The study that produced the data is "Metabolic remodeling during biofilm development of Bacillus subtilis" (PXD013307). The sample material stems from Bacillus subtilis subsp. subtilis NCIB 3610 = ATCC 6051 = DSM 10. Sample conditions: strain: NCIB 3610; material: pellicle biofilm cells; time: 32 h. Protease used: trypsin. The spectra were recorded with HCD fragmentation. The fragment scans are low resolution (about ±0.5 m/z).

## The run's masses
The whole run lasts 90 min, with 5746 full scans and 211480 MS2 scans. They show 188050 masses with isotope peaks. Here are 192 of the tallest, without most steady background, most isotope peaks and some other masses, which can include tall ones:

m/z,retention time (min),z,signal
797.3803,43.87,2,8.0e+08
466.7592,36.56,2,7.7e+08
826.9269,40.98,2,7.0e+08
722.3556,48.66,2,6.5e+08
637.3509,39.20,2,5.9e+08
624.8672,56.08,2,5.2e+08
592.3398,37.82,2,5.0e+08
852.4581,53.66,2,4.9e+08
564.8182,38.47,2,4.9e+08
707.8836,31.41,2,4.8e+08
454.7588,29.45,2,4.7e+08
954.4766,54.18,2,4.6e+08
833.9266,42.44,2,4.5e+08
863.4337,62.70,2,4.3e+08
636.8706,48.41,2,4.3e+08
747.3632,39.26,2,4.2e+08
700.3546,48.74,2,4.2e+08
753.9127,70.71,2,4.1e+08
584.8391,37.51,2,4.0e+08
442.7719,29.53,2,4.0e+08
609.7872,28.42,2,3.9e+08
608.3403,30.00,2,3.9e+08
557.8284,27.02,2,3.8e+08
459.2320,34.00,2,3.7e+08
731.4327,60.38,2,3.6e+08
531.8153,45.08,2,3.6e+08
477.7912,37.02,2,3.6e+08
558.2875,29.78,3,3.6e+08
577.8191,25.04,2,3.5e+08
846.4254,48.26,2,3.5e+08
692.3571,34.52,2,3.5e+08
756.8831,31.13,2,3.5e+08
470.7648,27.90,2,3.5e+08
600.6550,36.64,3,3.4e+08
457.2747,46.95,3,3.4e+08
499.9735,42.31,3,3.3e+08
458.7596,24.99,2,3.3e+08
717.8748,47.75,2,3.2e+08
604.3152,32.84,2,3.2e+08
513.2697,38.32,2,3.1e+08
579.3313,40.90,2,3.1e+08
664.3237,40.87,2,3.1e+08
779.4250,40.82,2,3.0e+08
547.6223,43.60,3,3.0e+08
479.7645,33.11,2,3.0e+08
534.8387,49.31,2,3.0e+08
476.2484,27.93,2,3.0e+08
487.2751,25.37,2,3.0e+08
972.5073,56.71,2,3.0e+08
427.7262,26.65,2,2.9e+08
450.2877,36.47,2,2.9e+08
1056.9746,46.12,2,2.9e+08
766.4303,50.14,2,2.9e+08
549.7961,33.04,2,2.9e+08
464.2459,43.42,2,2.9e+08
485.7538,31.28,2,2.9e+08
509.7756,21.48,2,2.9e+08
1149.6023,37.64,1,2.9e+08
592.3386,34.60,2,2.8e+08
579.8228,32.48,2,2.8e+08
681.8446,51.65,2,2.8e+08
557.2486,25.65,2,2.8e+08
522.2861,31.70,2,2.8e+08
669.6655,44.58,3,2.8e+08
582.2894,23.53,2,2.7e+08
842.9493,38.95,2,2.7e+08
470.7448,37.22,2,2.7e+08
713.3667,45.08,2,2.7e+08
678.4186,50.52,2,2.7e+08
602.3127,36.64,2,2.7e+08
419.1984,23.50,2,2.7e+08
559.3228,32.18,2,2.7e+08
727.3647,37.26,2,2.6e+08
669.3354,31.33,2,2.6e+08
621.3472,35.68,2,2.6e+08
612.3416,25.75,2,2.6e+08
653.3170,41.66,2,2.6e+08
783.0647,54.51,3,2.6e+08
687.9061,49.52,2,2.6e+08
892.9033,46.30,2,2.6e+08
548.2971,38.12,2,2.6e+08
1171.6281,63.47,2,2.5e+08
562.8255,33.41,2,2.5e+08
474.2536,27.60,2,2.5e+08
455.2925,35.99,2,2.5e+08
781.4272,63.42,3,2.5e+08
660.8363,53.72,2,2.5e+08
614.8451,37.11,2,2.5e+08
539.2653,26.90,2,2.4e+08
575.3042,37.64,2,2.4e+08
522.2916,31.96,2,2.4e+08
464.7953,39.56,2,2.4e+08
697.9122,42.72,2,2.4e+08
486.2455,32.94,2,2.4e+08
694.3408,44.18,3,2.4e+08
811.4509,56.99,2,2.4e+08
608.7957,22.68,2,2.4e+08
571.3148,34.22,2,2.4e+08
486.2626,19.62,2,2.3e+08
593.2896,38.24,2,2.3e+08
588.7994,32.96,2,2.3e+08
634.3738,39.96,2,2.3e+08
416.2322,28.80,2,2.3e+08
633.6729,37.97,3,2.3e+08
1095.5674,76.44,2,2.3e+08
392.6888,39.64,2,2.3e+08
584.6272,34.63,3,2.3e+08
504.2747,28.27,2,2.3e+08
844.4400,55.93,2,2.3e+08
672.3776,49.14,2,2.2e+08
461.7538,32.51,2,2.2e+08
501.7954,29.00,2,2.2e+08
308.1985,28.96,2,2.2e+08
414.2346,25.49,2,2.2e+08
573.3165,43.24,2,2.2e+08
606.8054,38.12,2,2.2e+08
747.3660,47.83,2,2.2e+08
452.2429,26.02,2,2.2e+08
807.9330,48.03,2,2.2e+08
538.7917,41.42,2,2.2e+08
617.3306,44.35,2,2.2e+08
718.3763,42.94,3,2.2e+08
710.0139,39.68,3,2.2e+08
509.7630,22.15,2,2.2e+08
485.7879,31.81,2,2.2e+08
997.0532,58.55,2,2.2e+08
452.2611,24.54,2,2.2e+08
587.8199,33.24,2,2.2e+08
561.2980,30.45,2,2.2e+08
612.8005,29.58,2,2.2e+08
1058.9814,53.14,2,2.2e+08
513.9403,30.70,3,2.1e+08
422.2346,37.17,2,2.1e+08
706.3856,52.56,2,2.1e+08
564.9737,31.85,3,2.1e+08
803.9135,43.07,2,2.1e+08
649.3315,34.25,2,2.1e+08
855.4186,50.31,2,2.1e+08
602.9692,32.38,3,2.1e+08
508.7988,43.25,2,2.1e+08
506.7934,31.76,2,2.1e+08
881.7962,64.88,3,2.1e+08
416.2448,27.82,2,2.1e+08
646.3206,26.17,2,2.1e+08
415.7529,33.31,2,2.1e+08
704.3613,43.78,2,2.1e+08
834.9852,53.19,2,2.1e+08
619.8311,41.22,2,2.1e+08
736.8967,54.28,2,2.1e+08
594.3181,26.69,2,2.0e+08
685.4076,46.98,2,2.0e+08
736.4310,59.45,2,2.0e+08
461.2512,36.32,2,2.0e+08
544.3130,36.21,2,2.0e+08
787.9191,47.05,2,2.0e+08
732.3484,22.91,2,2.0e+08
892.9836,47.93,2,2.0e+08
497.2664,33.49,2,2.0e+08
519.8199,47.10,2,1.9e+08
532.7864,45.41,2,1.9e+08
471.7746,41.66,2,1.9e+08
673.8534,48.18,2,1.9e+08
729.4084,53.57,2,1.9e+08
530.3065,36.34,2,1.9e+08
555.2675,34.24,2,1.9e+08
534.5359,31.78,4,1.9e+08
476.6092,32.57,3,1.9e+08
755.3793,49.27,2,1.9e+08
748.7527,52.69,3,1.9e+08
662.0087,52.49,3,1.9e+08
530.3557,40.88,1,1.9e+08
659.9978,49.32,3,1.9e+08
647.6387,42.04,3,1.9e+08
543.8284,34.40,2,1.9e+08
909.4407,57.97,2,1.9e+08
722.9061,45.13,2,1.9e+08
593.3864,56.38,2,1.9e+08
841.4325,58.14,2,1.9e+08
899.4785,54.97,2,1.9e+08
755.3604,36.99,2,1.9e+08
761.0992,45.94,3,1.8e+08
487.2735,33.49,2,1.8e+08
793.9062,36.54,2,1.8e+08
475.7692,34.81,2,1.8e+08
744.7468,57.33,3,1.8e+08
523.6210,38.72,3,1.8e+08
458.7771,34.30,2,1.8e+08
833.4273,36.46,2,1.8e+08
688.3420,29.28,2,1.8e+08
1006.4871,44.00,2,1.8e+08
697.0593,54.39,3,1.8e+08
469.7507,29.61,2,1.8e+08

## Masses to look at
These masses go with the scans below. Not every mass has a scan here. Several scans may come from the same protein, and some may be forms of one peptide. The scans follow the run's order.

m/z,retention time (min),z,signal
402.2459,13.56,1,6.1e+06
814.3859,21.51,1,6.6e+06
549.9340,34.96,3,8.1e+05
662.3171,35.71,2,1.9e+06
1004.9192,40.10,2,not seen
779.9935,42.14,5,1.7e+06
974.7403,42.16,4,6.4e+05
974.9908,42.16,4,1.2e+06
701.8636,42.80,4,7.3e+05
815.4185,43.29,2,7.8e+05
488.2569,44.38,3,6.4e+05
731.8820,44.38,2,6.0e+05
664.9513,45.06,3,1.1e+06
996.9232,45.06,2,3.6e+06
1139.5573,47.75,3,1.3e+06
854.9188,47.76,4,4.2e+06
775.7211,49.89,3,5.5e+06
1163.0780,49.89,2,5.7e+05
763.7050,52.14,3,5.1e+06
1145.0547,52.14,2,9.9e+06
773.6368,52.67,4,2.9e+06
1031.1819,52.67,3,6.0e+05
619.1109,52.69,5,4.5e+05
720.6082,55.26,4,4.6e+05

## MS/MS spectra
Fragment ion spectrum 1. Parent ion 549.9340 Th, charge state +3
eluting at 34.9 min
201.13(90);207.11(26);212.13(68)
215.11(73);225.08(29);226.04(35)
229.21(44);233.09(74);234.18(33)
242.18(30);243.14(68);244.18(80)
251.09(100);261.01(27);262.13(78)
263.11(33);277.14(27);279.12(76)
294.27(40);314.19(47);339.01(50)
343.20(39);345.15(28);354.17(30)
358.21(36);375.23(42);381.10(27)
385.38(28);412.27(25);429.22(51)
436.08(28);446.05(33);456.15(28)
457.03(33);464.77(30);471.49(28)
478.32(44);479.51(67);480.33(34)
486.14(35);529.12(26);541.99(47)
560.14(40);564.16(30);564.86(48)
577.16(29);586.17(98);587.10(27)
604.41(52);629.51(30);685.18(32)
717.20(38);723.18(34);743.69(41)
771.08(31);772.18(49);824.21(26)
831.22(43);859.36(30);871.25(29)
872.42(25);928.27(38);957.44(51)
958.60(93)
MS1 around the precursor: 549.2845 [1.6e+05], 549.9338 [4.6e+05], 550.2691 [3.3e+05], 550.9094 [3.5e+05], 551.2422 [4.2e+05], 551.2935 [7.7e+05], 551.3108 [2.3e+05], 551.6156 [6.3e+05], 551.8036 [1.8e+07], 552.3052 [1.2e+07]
Interpretation: YDLEAVSVGHVTDDK (0.99)
From: Phosphoribosylformylglycinamidine synthase subunit PurL (purL, P12042)
Assignments:
mz,ion
262.13,y2 +DK
478.32,y4 +TD
577.16,y5 +V
436.08,y8^2 +VGH
957.44,y9 +S
479.51,y9^2
529.12,y10^2 +V
279.12,b2 +YD
586.17,b11^2
859.36,b8-H2O
251.09,a2
564.16,y11^2 or a5

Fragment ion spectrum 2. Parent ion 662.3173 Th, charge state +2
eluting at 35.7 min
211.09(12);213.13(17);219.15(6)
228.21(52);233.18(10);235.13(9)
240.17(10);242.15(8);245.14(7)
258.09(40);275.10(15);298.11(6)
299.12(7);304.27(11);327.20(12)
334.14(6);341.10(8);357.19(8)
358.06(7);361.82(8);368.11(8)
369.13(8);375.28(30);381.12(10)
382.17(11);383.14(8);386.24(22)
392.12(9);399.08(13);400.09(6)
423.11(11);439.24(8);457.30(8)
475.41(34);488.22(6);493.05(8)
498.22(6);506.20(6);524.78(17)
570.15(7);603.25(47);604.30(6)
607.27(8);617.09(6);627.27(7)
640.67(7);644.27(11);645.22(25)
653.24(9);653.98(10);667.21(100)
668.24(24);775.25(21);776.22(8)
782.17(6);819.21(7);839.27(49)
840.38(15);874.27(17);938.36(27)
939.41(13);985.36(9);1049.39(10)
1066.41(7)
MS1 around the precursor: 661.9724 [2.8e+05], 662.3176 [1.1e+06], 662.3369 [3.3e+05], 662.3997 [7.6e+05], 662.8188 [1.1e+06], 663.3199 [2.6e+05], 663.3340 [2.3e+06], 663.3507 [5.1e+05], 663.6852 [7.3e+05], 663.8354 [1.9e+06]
Interpretation: SAVQVGDPFM(ox)EK (0.99)
From: Phosphoribosylformylglycinamidine synthase subunit PurL (purL, P12042)
Assignments:
mz,ion
423.11,y3 +M(ox)EK
570.15,y4 +F
667.21,y5 +P
782.17,y6 +D
839.27,y7 +G
938.36,y8 +V
1066.41,y9 +Q
258.09,b3 +SAV
386.24,b4 +Q
1049.39,y9-NH3
368.11,b4-H2O
369.13,b4-NH3
457.30,a5
653.24,precursor-H2O^2
668.24,y5+i
840.38,y7+i
939.41,y8+i

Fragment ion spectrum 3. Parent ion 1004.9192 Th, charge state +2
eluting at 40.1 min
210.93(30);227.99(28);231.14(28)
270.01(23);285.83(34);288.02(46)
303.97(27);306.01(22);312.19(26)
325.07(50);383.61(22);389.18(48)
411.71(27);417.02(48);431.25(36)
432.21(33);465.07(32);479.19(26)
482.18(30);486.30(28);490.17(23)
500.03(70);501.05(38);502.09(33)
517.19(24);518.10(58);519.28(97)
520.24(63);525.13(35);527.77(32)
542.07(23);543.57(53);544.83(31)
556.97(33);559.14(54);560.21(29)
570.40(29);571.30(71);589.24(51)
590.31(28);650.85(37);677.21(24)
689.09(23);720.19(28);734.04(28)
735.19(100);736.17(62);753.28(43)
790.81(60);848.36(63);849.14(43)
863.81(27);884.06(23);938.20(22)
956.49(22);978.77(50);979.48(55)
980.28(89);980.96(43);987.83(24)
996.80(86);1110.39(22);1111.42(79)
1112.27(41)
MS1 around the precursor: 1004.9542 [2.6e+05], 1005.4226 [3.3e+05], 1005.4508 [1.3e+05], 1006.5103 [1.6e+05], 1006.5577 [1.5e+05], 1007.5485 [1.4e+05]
Interpretation: ETGM(ox)TAYEMMLSESQER (0.99)
From: Phosphoribosylformylglycinamidine synthase subunit PurL (purL, P12042)
Assignments:
mz,ion
303.97,y2 +ER
519.28,y4 +SQ
735.19,y6 +SE
848.36,y7 +L
979.48,y8 +M
490.17,y8^2
1110.39,y9 +M
231.14,b2 +ET
288.02,b3 +G
270.01,b3-H2O
417.02,b4-H2O
518.10,b5-H2O
589.24,b6-H2O
736.17,y6+i

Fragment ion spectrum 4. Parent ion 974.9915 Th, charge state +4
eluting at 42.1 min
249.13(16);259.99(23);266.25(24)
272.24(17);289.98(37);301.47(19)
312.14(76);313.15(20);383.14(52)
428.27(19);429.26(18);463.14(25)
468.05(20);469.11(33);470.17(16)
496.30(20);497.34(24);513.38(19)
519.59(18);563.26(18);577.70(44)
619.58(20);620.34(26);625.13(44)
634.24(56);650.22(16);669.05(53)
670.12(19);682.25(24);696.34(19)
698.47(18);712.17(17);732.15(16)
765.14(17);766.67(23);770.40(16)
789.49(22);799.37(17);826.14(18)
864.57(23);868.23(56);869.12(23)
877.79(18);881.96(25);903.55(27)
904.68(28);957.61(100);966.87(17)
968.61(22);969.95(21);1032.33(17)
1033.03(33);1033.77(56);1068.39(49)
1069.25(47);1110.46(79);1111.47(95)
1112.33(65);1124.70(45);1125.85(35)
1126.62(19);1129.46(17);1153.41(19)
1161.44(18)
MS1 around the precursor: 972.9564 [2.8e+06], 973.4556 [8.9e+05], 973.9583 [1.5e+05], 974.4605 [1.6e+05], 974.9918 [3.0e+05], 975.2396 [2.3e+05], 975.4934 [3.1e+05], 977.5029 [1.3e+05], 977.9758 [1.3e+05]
Interpretation: LTHKGEVVC(cam)ELPVDALAEEAPVYHKPSQ(deam)EPAYYR (0.70); else LTHKGEVVC(cam)ELPVDALAEEAPVYHKPSQEPAYYR selected as M+1 (0.15)
From: Phosphoribosylformylglycinamidine synthase subunit PurL (purL, P12042)
Assignments, taking the likeliest candidate:
mz,ion
669.05,y5
1111.47,y9
620.34,y10^2 +K
770.40,y12^2 +YH
968.61,y16^2
1033.03,y17^2 +E
1068.39,y18^2 +A
383.14,b7^2
864.57,b8 +V
1153.41,b10 +C(cam)E
577.70,b10^2
634.24,b11^2 +L
732.15,b13^2 +PV
789.49,b14^2 +D
670.12,y5+i
1112.33,y9+i

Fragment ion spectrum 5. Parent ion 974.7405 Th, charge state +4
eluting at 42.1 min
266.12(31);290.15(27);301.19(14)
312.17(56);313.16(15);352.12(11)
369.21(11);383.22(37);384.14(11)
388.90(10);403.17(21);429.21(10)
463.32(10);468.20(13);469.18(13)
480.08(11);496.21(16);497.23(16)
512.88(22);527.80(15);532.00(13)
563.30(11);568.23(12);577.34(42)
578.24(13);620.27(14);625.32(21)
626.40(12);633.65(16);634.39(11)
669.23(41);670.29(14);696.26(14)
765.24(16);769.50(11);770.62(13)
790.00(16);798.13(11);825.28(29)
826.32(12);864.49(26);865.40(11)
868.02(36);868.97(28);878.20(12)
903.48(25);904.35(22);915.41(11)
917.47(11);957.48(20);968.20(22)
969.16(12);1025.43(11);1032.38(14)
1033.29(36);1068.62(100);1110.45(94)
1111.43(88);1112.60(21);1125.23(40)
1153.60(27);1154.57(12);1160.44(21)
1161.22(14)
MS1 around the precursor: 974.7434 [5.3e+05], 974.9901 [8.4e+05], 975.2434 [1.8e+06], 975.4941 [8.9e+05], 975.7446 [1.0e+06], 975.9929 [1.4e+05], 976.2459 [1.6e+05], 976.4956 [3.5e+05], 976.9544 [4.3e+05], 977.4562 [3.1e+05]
Interpretation: LTHKGEVVC(cam)ELPVDALAEEAPVYHKPSQEPAYYR (0.99)
From: Phosphoribosylformylglycinamidine synthase subunit PurL (purL, P12042)
Assignments:
mz,ion
669.23,y5
1110.45,y9
868.02,y14^2
903.48,y15^2 +A
1032.38,y17^2 +EE
1160.44,y20^2 +ALA
352.12,b3 +LTH
480.08,b4 +K
765.24,b7 +GEV
383.22,b7^2
864.49,b8 +V
512.88,b9^2 +C(cam)
1153.60,b10 +E
577.34,b10^2
670.29,y5+i
865.40,b8+i
1154.57,b10+i

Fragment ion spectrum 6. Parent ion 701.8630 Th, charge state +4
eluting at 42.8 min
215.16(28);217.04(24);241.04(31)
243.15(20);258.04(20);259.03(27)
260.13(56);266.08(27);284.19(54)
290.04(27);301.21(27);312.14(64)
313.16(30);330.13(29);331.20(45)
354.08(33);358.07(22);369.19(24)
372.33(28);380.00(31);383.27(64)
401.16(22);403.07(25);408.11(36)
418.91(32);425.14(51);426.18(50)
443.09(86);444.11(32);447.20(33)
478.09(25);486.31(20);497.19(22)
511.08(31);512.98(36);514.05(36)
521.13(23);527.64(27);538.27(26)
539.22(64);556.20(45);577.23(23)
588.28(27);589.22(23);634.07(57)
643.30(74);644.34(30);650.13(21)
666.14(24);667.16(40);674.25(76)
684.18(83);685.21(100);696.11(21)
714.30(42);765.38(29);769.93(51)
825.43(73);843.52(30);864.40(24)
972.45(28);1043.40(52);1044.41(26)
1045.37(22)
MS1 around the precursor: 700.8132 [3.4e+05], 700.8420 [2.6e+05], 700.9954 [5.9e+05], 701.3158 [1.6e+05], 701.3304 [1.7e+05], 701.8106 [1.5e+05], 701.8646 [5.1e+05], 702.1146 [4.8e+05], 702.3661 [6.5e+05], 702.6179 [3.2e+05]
Compared with scan 5, this peptide measures about 1091.51 Da lighter. The peaks in common include scan 5's b7, b7^2, b8, b9^2 and b10^2.
Interpretation: LTHKGEVVC(cam)ELPVDALAEEAPVYHK (0.99)
From: Phosphoribosylformylglycinamidine synthase subunit PurL (purL, P12042)
Assignments:
mz,ion
284.19,y2 +HK
447.20,y3 +Y
643.30,y5 +PV
714.30,y6 +A
843.52,y7 +E
972.45,y8 +E
1043.40,y9 +A
769.93,y14^2
215.16,b2 +LT
765.38,b7
383.27,b7^2
864.40,b8 +V
512.98,b9^2 +C(cam)
577.23,b10^2 +E
634.07,b11^2 +L
266.08,y2-H2O
644.34,y5+i
1044.41,y9+i

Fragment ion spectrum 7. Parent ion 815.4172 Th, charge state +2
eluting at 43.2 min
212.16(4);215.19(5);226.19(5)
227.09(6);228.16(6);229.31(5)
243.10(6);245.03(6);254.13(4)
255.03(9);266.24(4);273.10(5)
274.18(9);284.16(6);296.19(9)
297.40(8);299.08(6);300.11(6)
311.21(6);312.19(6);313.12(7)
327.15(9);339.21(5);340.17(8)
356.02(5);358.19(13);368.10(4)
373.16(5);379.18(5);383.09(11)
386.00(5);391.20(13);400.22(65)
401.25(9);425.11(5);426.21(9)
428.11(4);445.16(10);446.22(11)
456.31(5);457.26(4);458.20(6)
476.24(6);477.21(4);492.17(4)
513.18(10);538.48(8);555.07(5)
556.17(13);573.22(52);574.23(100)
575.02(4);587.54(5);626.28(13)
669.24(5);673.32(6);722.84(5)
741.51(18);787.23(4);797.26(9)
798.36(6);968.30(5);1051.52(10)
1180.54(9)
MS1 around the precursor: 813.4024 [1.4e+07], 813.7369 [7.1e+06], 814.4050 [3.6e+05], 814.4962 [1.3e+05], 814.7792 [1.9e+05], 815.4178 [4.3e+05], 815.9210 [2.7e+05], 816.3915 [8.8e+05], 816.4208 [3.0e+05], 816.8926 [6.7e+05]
Interpretation: AGSGIEM(ox)NLDLIPQR (0.99)
From: Phosphoribosylformylglycinamidine synthase subunit PurL (purL, P12042)
Assignments:
mz,ion
400.22,y3 +PQR
513.18,y4 +I
626.28,y5 +L
741.51,y6 +D
273.10,b4
386.00,b5 +I
383.09,y3-NH3
255.03,b4-H2O
368.10,b5-H2O
245.03,a4
358.19,a5
401.25,y3+i

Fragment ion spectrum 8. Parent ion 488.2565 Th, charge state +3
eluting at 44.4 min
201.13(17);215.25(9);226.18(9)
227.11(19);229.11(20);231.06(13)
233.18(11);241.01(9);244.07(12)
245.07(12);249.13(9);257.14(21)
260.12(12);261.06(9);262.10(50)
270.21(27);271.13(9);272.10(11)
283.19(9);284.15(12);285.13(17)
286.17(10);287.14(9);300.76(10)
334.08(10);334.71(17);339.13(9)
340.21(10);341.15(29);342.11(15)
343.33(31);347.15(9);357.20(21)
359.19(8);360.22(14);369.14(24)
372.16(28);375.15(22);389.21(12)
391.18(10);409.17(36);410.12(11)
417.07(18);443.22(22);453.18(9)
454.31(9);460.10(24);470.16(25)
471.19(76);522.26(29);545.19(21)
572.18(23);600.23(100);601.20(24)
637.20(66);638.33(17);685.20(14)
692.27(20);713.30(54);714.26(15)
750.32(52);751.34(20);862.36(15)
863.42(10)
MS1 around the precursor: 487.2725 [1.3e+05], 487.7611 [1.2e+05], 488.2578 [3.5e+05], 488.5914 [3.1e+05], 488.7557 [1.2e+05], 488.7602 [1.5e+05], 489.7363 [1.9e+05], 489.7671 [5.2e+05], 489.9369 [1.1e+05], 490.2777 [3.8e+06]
Interpretation: GREQEIIDIFDK (0.99)
From: Phosphoribosylformylglycinamidine synthase subunit PurL (purL, P12042)
Assignments:
mz,ion
262.10,y2 +DK
409.17,y3 +F
522.26,y4 +I
637.20,y5 +D
750.32,y6 +I
343.33,b3 +GRE
600.23,b5 +QE
300.76,b5^2
713.30,b6 +I
357.20,b6^2
244.07,y2-H2O
245.07,y2-NH3
391.18,y3-H2O
453.18,b4-H2O
443.22,a4
471.19,b4 or b8^2
410.12,y3+i
601.20,b5+i
638.33,y5+i
714.26,b6+i
751.34,y6+i

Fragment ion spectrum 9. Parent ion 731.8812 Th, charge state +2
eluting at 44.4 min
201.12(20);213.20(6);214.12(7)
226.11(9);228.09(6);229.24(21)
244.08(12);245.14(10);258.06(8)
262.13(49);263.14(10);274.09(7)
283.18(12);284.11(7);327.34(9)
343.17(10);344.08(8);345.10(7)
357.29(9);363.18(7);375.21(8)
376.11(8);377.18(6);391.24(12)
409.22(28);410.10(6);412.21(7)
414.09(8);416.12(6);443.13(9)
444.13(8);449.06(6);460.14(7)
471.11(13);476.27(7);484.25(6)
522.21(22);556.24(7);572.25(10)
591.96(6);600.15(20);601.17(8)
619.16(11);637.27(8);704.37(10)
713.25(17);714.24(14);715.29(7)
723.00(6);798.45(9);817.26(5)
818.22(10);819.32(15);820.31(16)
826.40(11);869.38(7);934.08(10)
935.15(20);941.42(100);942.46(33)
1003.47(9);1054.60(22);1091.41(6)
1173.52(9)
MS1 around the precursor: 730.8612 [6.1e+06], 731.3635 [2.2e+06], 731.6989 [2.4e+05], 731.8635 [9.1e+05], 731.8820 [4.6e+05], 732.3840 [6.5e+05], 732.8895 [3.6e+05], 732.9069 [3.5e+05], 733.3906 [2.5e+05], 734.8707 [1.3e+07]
Same neutral mass as scan 8, at another charge and at about the same time. The peaks in common include scan 8's b3, b5, b6, b6^2, y2, y3, y4 and y5.
Interpretation: GREQEIIDIFDK (0.99)
From: Phosphoribosylformylglycinamidine synthase subunit PurL (purL, P12042)
Assignments:
mz,ion
262.13,y2 +DK
409.22,y3 +F
522.21,y4 +I
637.27,y5 +D
214.12,b2 +GR
343.17,b3 +E
471.11,b4 +Q
600.15,b5 +E
713.25,b6 +I
357.29,b6^2
826.40,b7 +I
941.42,b8 +D
1054.60,b9 +I
244.08,y2-H2O
391.24,y3-H2O
443.13,a4
572.25,a5
798.45,a7
723.00,precursor-H2O^2
410.10,y3+i
601.17,b5+i
942.46,b8+i

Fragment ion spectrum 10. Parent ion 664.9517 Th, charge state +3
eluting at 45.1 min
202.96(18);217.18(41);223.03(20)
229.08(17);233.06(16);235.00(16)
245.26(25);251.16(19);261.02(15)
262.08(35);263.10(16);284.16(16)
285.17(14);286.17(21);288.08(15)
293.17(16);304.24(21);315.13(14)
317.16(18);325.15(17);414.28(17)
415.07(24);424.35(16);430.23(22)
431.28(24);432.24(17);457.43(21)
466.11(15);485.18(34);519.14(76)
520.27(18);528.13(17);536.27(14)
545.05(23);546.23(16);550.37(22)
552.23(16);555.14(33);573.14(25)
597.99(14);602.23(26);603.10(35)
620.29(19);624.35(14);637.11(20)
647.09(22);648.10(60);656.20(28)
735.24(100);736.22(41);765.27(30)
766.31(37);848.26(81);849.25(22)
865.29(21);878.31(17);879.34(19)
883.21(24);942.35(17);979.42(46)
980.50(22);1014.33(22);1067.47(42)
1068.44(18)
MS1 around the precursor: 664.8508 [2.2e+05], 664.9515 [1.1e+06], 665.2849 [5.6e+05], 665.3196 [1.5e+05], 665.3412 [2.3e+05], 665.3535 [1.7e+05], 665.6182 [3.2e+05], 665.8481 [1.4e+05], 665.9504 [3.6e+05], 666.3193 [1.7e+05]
Relative to scan 3, the neutral mass is about 15.99 Da lighter. Shared peaks include scan 3's b3, y4, y6, y7 and y8.
Interpretation: ETGMTAYEMMLSESQER (0.99)
From: Phosphoribosylformylglycinamidine synthase subunit PurL (purL, P12042)
Assignments:
mz,ion
519.14,y4
648.10,y5 +E
735.24,y6 +S
848.26,y7 +L
979.42,y8 +M
620.29,y10^2 +EM
288.08,b3 +ETG
883.21,b8
1014.33,b9 +M
415.07,y3-NH3
202.96,a2
573.14,b6-H2O or b10^2
520.27,y4+i
736.22,y6+i
849.25,y7+i
980.50,y8+i

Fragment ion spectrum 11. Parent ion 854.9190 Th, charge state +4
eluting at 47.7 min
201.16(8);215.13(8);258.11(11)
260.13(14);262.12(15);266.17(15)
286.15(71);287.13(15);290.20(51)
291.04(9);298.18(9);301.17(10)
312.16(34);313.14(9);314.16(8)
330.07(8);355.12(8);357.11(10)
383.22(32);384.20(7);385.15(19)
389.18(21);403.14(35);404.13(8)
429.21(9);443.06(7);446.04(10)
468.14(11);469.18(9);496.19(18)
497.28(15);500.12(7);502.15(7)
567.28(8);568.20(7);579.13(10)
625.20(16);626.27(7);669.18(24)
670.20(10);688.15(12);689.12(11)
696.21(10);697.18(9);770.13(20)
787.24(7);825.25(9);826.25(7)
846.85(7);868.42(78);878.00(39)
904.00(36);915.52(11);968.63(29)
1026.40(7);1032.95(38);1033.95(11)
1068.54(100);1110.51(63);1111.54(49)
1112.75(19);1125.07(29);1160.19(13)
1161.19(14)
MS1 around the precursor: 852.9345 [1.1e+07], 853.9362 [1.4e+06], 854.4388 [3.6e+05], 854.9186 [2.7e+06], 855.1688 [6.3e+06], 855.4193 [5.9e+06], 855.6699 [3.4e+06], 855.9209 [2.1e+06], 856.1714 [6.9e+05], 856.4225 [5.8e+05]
Compared with scan 5, the neutral mass is about 479.29 Da lighter. Recurring here: scan 5's y5, y9 and y20^2. Moved by the same mass: scan 5's b7 to 286.15 (b3 here), b8 to 385.15 (b4 here).
Interpretation: GEVVC(cam)ELPVDALAEEAPVYHKPSQEPAYYR (0.90)
From: Phosphoribosylformylglycinamidine synthase subunit PurL (purL, P12042)
Assignments:
mz,ion
669.18,y5
1110.51,y9
1032.95,y17^2
1160.19,y20^2 +ALA
286.15,b3 +GEV
385.15,b4 +V
787.24,b7 +C(cam)EL
258.11,a3
770.13,y12^2 or b21^3
670.20,y5+i
1111.54,y9+i

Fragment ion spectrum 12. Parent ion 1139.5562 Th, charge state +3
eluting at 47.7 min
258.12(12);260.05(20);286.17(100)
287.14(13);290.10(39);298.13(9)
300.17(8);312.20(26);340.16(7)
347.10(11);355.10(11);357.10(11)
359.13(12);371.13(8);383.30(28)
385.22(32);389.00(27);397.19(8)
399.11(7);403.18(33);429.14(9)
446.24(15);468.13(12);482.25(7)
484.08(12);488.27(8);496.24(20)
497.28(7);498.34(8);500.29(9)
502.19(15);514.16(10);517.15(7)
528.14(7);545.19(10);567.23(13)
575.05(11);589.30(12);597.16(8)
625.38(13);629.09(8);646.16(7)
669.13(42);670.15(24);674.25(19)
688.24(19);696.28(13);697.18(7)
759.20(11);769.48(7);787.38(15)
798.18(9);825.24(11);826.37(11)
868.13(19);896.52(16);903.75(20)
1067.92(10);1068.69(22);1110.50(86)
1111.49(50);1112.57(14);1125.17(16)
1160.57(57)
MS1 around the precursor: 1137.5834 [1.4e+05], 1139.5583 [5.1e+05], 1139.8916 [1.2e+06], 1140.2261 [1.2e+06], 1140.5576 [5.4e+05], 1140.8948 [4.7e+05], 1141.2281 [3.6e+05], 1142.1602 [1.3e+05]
Same neutral mass as scan 11, in a different charge state and at about the same time. Shared peaks include that scan's b3, b4, b7, y5, y9 and y20^2.
Interpretation: GEVVC(cam)ELPVDALAEEAPVYHKPSQEPAYYR (0.90)
From: Phosphoribosylformylglycinamidine synthase subunit PurL (purL, P12042)
Assignments:
mz,ion
669.13,y5
1110.50,y9
903.75,y15^2
1067.92,y18^2 +AEE
1160.57,y20^2 +AL
286.17,b3 +GEV
385.22,b4 +V
545.19,b5 +C(cam)
674.25,b6 +E
787.38,b7 +L
769.48,b7-H2O
258.12,a3
517.15,a5
670.15,y5+i
1111.49,y9+i

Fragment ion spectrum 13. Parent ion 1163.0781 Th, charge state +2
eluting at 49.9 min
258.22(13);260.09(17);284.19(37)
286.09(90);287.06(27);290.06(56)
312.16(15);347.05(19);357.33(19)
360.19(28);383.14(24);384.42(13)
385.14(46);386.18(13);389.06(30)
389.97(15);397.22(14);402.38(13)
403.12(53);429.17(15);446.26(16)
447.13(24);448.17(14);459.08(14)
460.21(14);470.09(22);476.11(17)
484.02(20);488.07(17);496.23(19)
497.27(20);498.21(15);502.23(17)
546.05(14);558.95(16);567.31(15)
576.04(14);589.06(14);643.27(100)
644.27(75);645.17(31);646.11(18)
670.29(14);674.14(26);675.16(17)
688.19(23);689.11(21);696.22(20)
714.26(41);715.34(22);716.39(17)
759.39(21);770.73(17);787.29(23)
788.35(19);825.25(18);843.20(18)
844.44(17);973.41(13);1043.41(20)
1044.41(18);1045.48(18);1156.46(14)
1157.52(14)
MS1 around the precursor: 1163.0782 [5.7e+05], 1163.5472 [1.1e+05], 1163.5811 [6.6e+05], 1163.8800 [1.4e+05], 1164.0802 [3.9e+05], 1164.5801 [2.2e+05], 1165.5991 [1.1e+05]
Compared with scan 6, this peptide measures about 479.28 Da lighter. Recurring here: scan 6's y2, y3, y5, y6 and y9. Moved by the same mass: that scan's b7 to 286.09 (b3 here), b8 to 385.14 (b4 here).
Interpretation: GEVVC(cam)ELPVDALAEEAPVYHK (0.99)
From: Phosphoribosylformylglycinamidine synthase subunit PurL (purL, P12042)
Assignments:
mz,ion
284.19,y2 +HK
447.13,y3 +Y
643.27,y5 +PV
714.26,y6 +A
1043.41,y9 +AEE
1156.46,y10 +L
286.09,b3 +GEV
385.14,b4 +V
674.14,b6 +C(cam)E
787.29,b7 +L
429.17,y3-H2O
759.39,a7
386.18,b4+i
715.34,y6+i

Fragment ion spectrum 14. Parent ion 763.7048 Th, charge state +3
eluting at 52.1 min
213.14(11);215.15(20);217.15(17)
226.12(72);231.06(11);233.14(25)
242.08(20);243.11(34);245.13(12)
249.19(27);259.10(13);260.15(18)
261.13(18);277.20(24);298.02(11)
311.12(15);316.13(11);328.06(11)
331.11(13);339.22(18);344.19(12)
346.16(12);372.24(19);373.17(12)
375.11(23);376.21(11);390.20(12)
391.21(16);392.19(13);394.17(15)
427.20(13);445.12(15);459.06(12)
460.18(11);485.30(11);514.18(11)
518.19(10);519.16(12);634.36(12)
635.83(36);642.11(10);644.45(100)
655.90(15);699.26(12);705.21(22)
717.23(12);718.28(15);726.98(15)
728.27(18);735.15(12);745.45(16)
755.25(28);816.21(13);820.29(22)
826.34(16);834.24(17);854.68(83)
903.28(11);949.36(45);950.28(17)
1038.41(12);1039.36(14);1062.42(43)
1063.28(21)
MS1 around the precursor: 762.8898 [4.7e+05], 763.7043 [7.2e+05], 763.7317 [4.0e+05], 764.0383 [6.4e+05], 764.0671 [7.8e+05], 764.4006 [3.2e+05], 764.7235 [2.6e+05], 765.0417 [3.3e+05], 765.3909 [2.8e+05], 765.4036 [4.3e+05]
Interpretation: EFLETDVPAPQIEDANEMLK (0.99)
From: Phosphoribosylformylglycinamidine synthase subunit PurL (purL, P12042)
Assignments:
mz,ion
260.15,y2 +LK
391.21,y3 +M
634.36,y5 +NE
705.21,y6 +A
820.29,y7 +D
949.36,y8 +E
1062.42,y9 +I
644.45,y11^2 +PQ
728.27,y13^2 +PA
390.20,b3 +EFL
519.16,b4 +E
834.24,b7 +TDV
242.08,y2-H2O
243.11,y2-NH3
717.23,b6-H2O
735.15,b6 or b13^2
950.28,y8+i
1063.28,y9+i

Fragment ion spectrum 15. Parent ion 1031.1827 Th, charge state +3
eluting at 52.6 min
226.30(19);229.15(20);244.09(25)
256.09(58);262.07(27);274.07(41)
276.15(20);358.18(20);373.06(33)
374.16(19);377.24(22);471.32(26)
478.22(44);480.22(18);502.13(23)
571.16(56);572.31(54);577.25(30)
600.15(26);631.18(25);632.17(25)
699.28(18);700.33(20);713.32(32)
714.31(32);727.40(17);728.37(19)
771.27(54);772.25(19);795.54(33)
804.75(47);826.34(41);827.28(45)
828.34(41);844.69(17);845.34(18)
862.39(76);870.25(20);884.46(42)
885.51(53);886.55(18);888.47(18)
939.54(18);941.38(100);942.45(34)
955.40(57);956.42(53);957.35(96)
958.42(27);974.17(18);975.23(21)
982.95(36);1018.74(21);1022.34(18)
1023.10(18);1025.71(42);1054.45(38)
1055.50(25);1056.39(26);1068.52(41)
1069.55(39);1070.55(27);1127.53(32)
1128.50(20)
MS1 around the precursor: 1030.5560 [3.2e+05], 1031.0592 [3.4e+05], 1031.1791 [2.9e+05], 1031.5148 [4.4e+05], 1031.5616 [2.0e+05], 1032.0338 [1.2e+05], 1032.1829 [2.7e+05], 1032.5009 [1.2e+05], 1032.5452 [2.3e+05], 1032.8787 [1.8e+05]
Compared with scan 1, the neutral mass is about 1443.75 Da heavier. The peaks in common include that scan's y2, y4, y5 and y9.
Interpretation: GREQEIIDIFDKYDLEAVSVGHVTDDK (0.99)
From: Phosphoribosylformylglycinamidine synthase subunit PurL (purL, P12042)
Assignments:
mz,ion
262.07,y2 +DK
478.22,y4 +TD
577.25,y5 +V
771.27,y7 +GH
870.25,y8 +V
957.35,y9 +S
1056.39,y10 +V
1127.53,y11 +A
888.47,y16^2
631.18,y17^3 +D
600.15,b5
713.32,b6 +I
826.34,b7 +I
941.38,b8 +D
471.32,b8^2
1054.45,b9 +I
804.75,b13^2
862.39,b14^2 +D
982.95,b16^2 +LE
1018.74,b17^2 +A
1068.52,b18^2 +V
244.09,y2-H2O
772.25,y7+i
942.45,b8+i
958.42,y9+i
1055.50,b9+i
1128.50,y11+i

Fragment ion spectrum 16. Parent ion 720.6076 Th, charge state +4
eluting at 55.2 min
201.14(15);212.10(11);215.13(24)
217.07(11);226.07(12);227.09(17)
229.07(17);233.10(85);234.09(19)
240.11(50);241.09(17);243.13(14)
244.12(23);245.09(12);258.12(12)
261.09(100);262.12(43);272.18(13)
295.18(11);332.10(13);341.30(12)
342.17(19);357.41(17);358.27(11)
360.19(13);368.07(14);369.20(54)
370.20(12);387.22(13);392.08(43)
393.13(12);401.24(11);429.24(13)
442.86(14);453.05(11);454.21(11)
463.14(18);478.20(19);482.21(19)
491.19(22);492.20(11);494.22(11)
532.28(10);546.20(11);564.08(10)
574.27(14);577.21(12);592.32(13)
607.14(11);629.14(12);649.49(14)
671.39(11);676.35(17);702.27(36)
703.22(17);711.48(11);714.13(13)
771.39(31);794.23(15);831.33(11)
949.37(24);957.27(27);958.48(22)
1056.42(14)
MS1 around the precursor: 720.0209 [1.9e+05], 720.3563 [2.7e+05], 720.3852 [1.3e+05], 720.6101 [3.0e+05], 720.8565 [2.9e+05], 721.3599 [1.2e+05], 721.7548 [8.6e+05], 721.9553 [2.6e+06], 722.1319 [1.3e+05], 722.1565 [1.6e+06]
Interpretation: EQEIIDIFDKYDLEAVSVGHVTDDK selected as M+1 (0.99)
From: Phosphoribosylformylglycinamidine synthase subunit PurL (purL, P12042)
Assignments:
mz,ion
478.20,y4
577.21,y5 +V
714.13,y6 +H
771.39,y7 +G
957.27,y9 +SV
1056.42,y10 +V
629.14,y12^2 +EA
258.12,b2 +EQ
387.22,b3 +E
244.12,y2-H2O
369.20,b3-H2O
482.21,b4-H2O
240.11,b2-H2O or y4^2
370.20,b3-H2O+i

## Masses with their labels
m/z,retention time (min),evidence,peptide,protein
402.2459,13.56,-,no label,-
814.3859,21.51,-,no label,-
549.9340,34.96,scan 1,YDLEAVSVGHVTDDK,purL
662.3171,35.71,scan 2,SAVQVGDPFM(ox)EK,purL
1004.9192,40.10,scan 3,ETGM(ox)TAYEMMLSESQER,purL
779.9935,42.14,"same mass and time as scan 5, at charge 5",LTHKGEVVC(cam)ELPVDALAEEAPVYHKPSQEPAYYR,purL
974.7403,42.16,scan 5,LTHKGEVVC(cam)ELPVDALAEEAPVYHKPSQEPAYYR,purL
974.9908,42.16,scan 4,LTHKGEVVC(cam)ELPVDALAEEAPVYHKPSQ(deam)EPAYYR (modification uncertain),purL
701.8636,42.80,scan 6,LTHKGEVVC(cam)ELPVDALAEEAPVYHK,purL
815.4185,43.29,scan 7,AGSGIEM(ox)NLDLIPQR,purL
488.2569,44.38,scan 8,GREQEIIDIFDK,purL
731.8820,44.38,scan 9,GREQEIIDIFDK,purL
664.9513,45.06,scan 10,ETGMTAYEMMLSESQER,purL
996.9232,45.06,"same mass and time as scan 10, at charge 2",ETGMTAYEMMLSESQER,purL
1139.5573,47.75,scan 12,GEVVC(cam)ELPVDALAEEAPVYHKPSQEPAYYR,purL
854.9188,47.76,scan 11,GEVVC(cam)ELPVDALAEEAPVYHKPSQEPAYYR,purL
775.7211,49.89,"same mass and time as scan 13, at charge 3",GEVVC(cam)ELPVDALAEEAPVYHK,purL
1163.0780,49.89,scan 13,GEVVC(cam)ELPVDALAEEAPVYHK,purL
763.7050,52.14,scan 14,EFLETDVPAPQIEDANEMLK,purL
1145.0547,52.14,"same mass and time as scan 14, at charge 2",EFLETDVPAPQIEDANEMLK,purL
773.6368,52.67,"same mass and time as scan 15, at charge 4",GREQEIIDIFDKYDLEAVSVGHVTDDK,purL
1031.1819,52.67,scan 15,GREQEIIDIFDKYDLEAVSVGHVTDDK,purL
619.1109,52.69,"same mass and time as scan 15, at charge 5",GREQEIIDIFDKYDLEAVSVGHVTDDK,purL
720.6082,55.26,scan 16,EQEIIDIFDKYDLEAVSVGHVTDDK selected as M+1,purL

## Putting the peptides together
- Scans 1, 2, 3, 4, 5, 6, 7, 8, 9, 10, 11, 12, 13, 14, 15 and 16: 12 peptides of Phosphoribosylformylglycinamidine synthase subunit PurL (purL, P12042). These scans cover residues 242-253, 290-321, 329-355 and 359-412 of its 742 residues.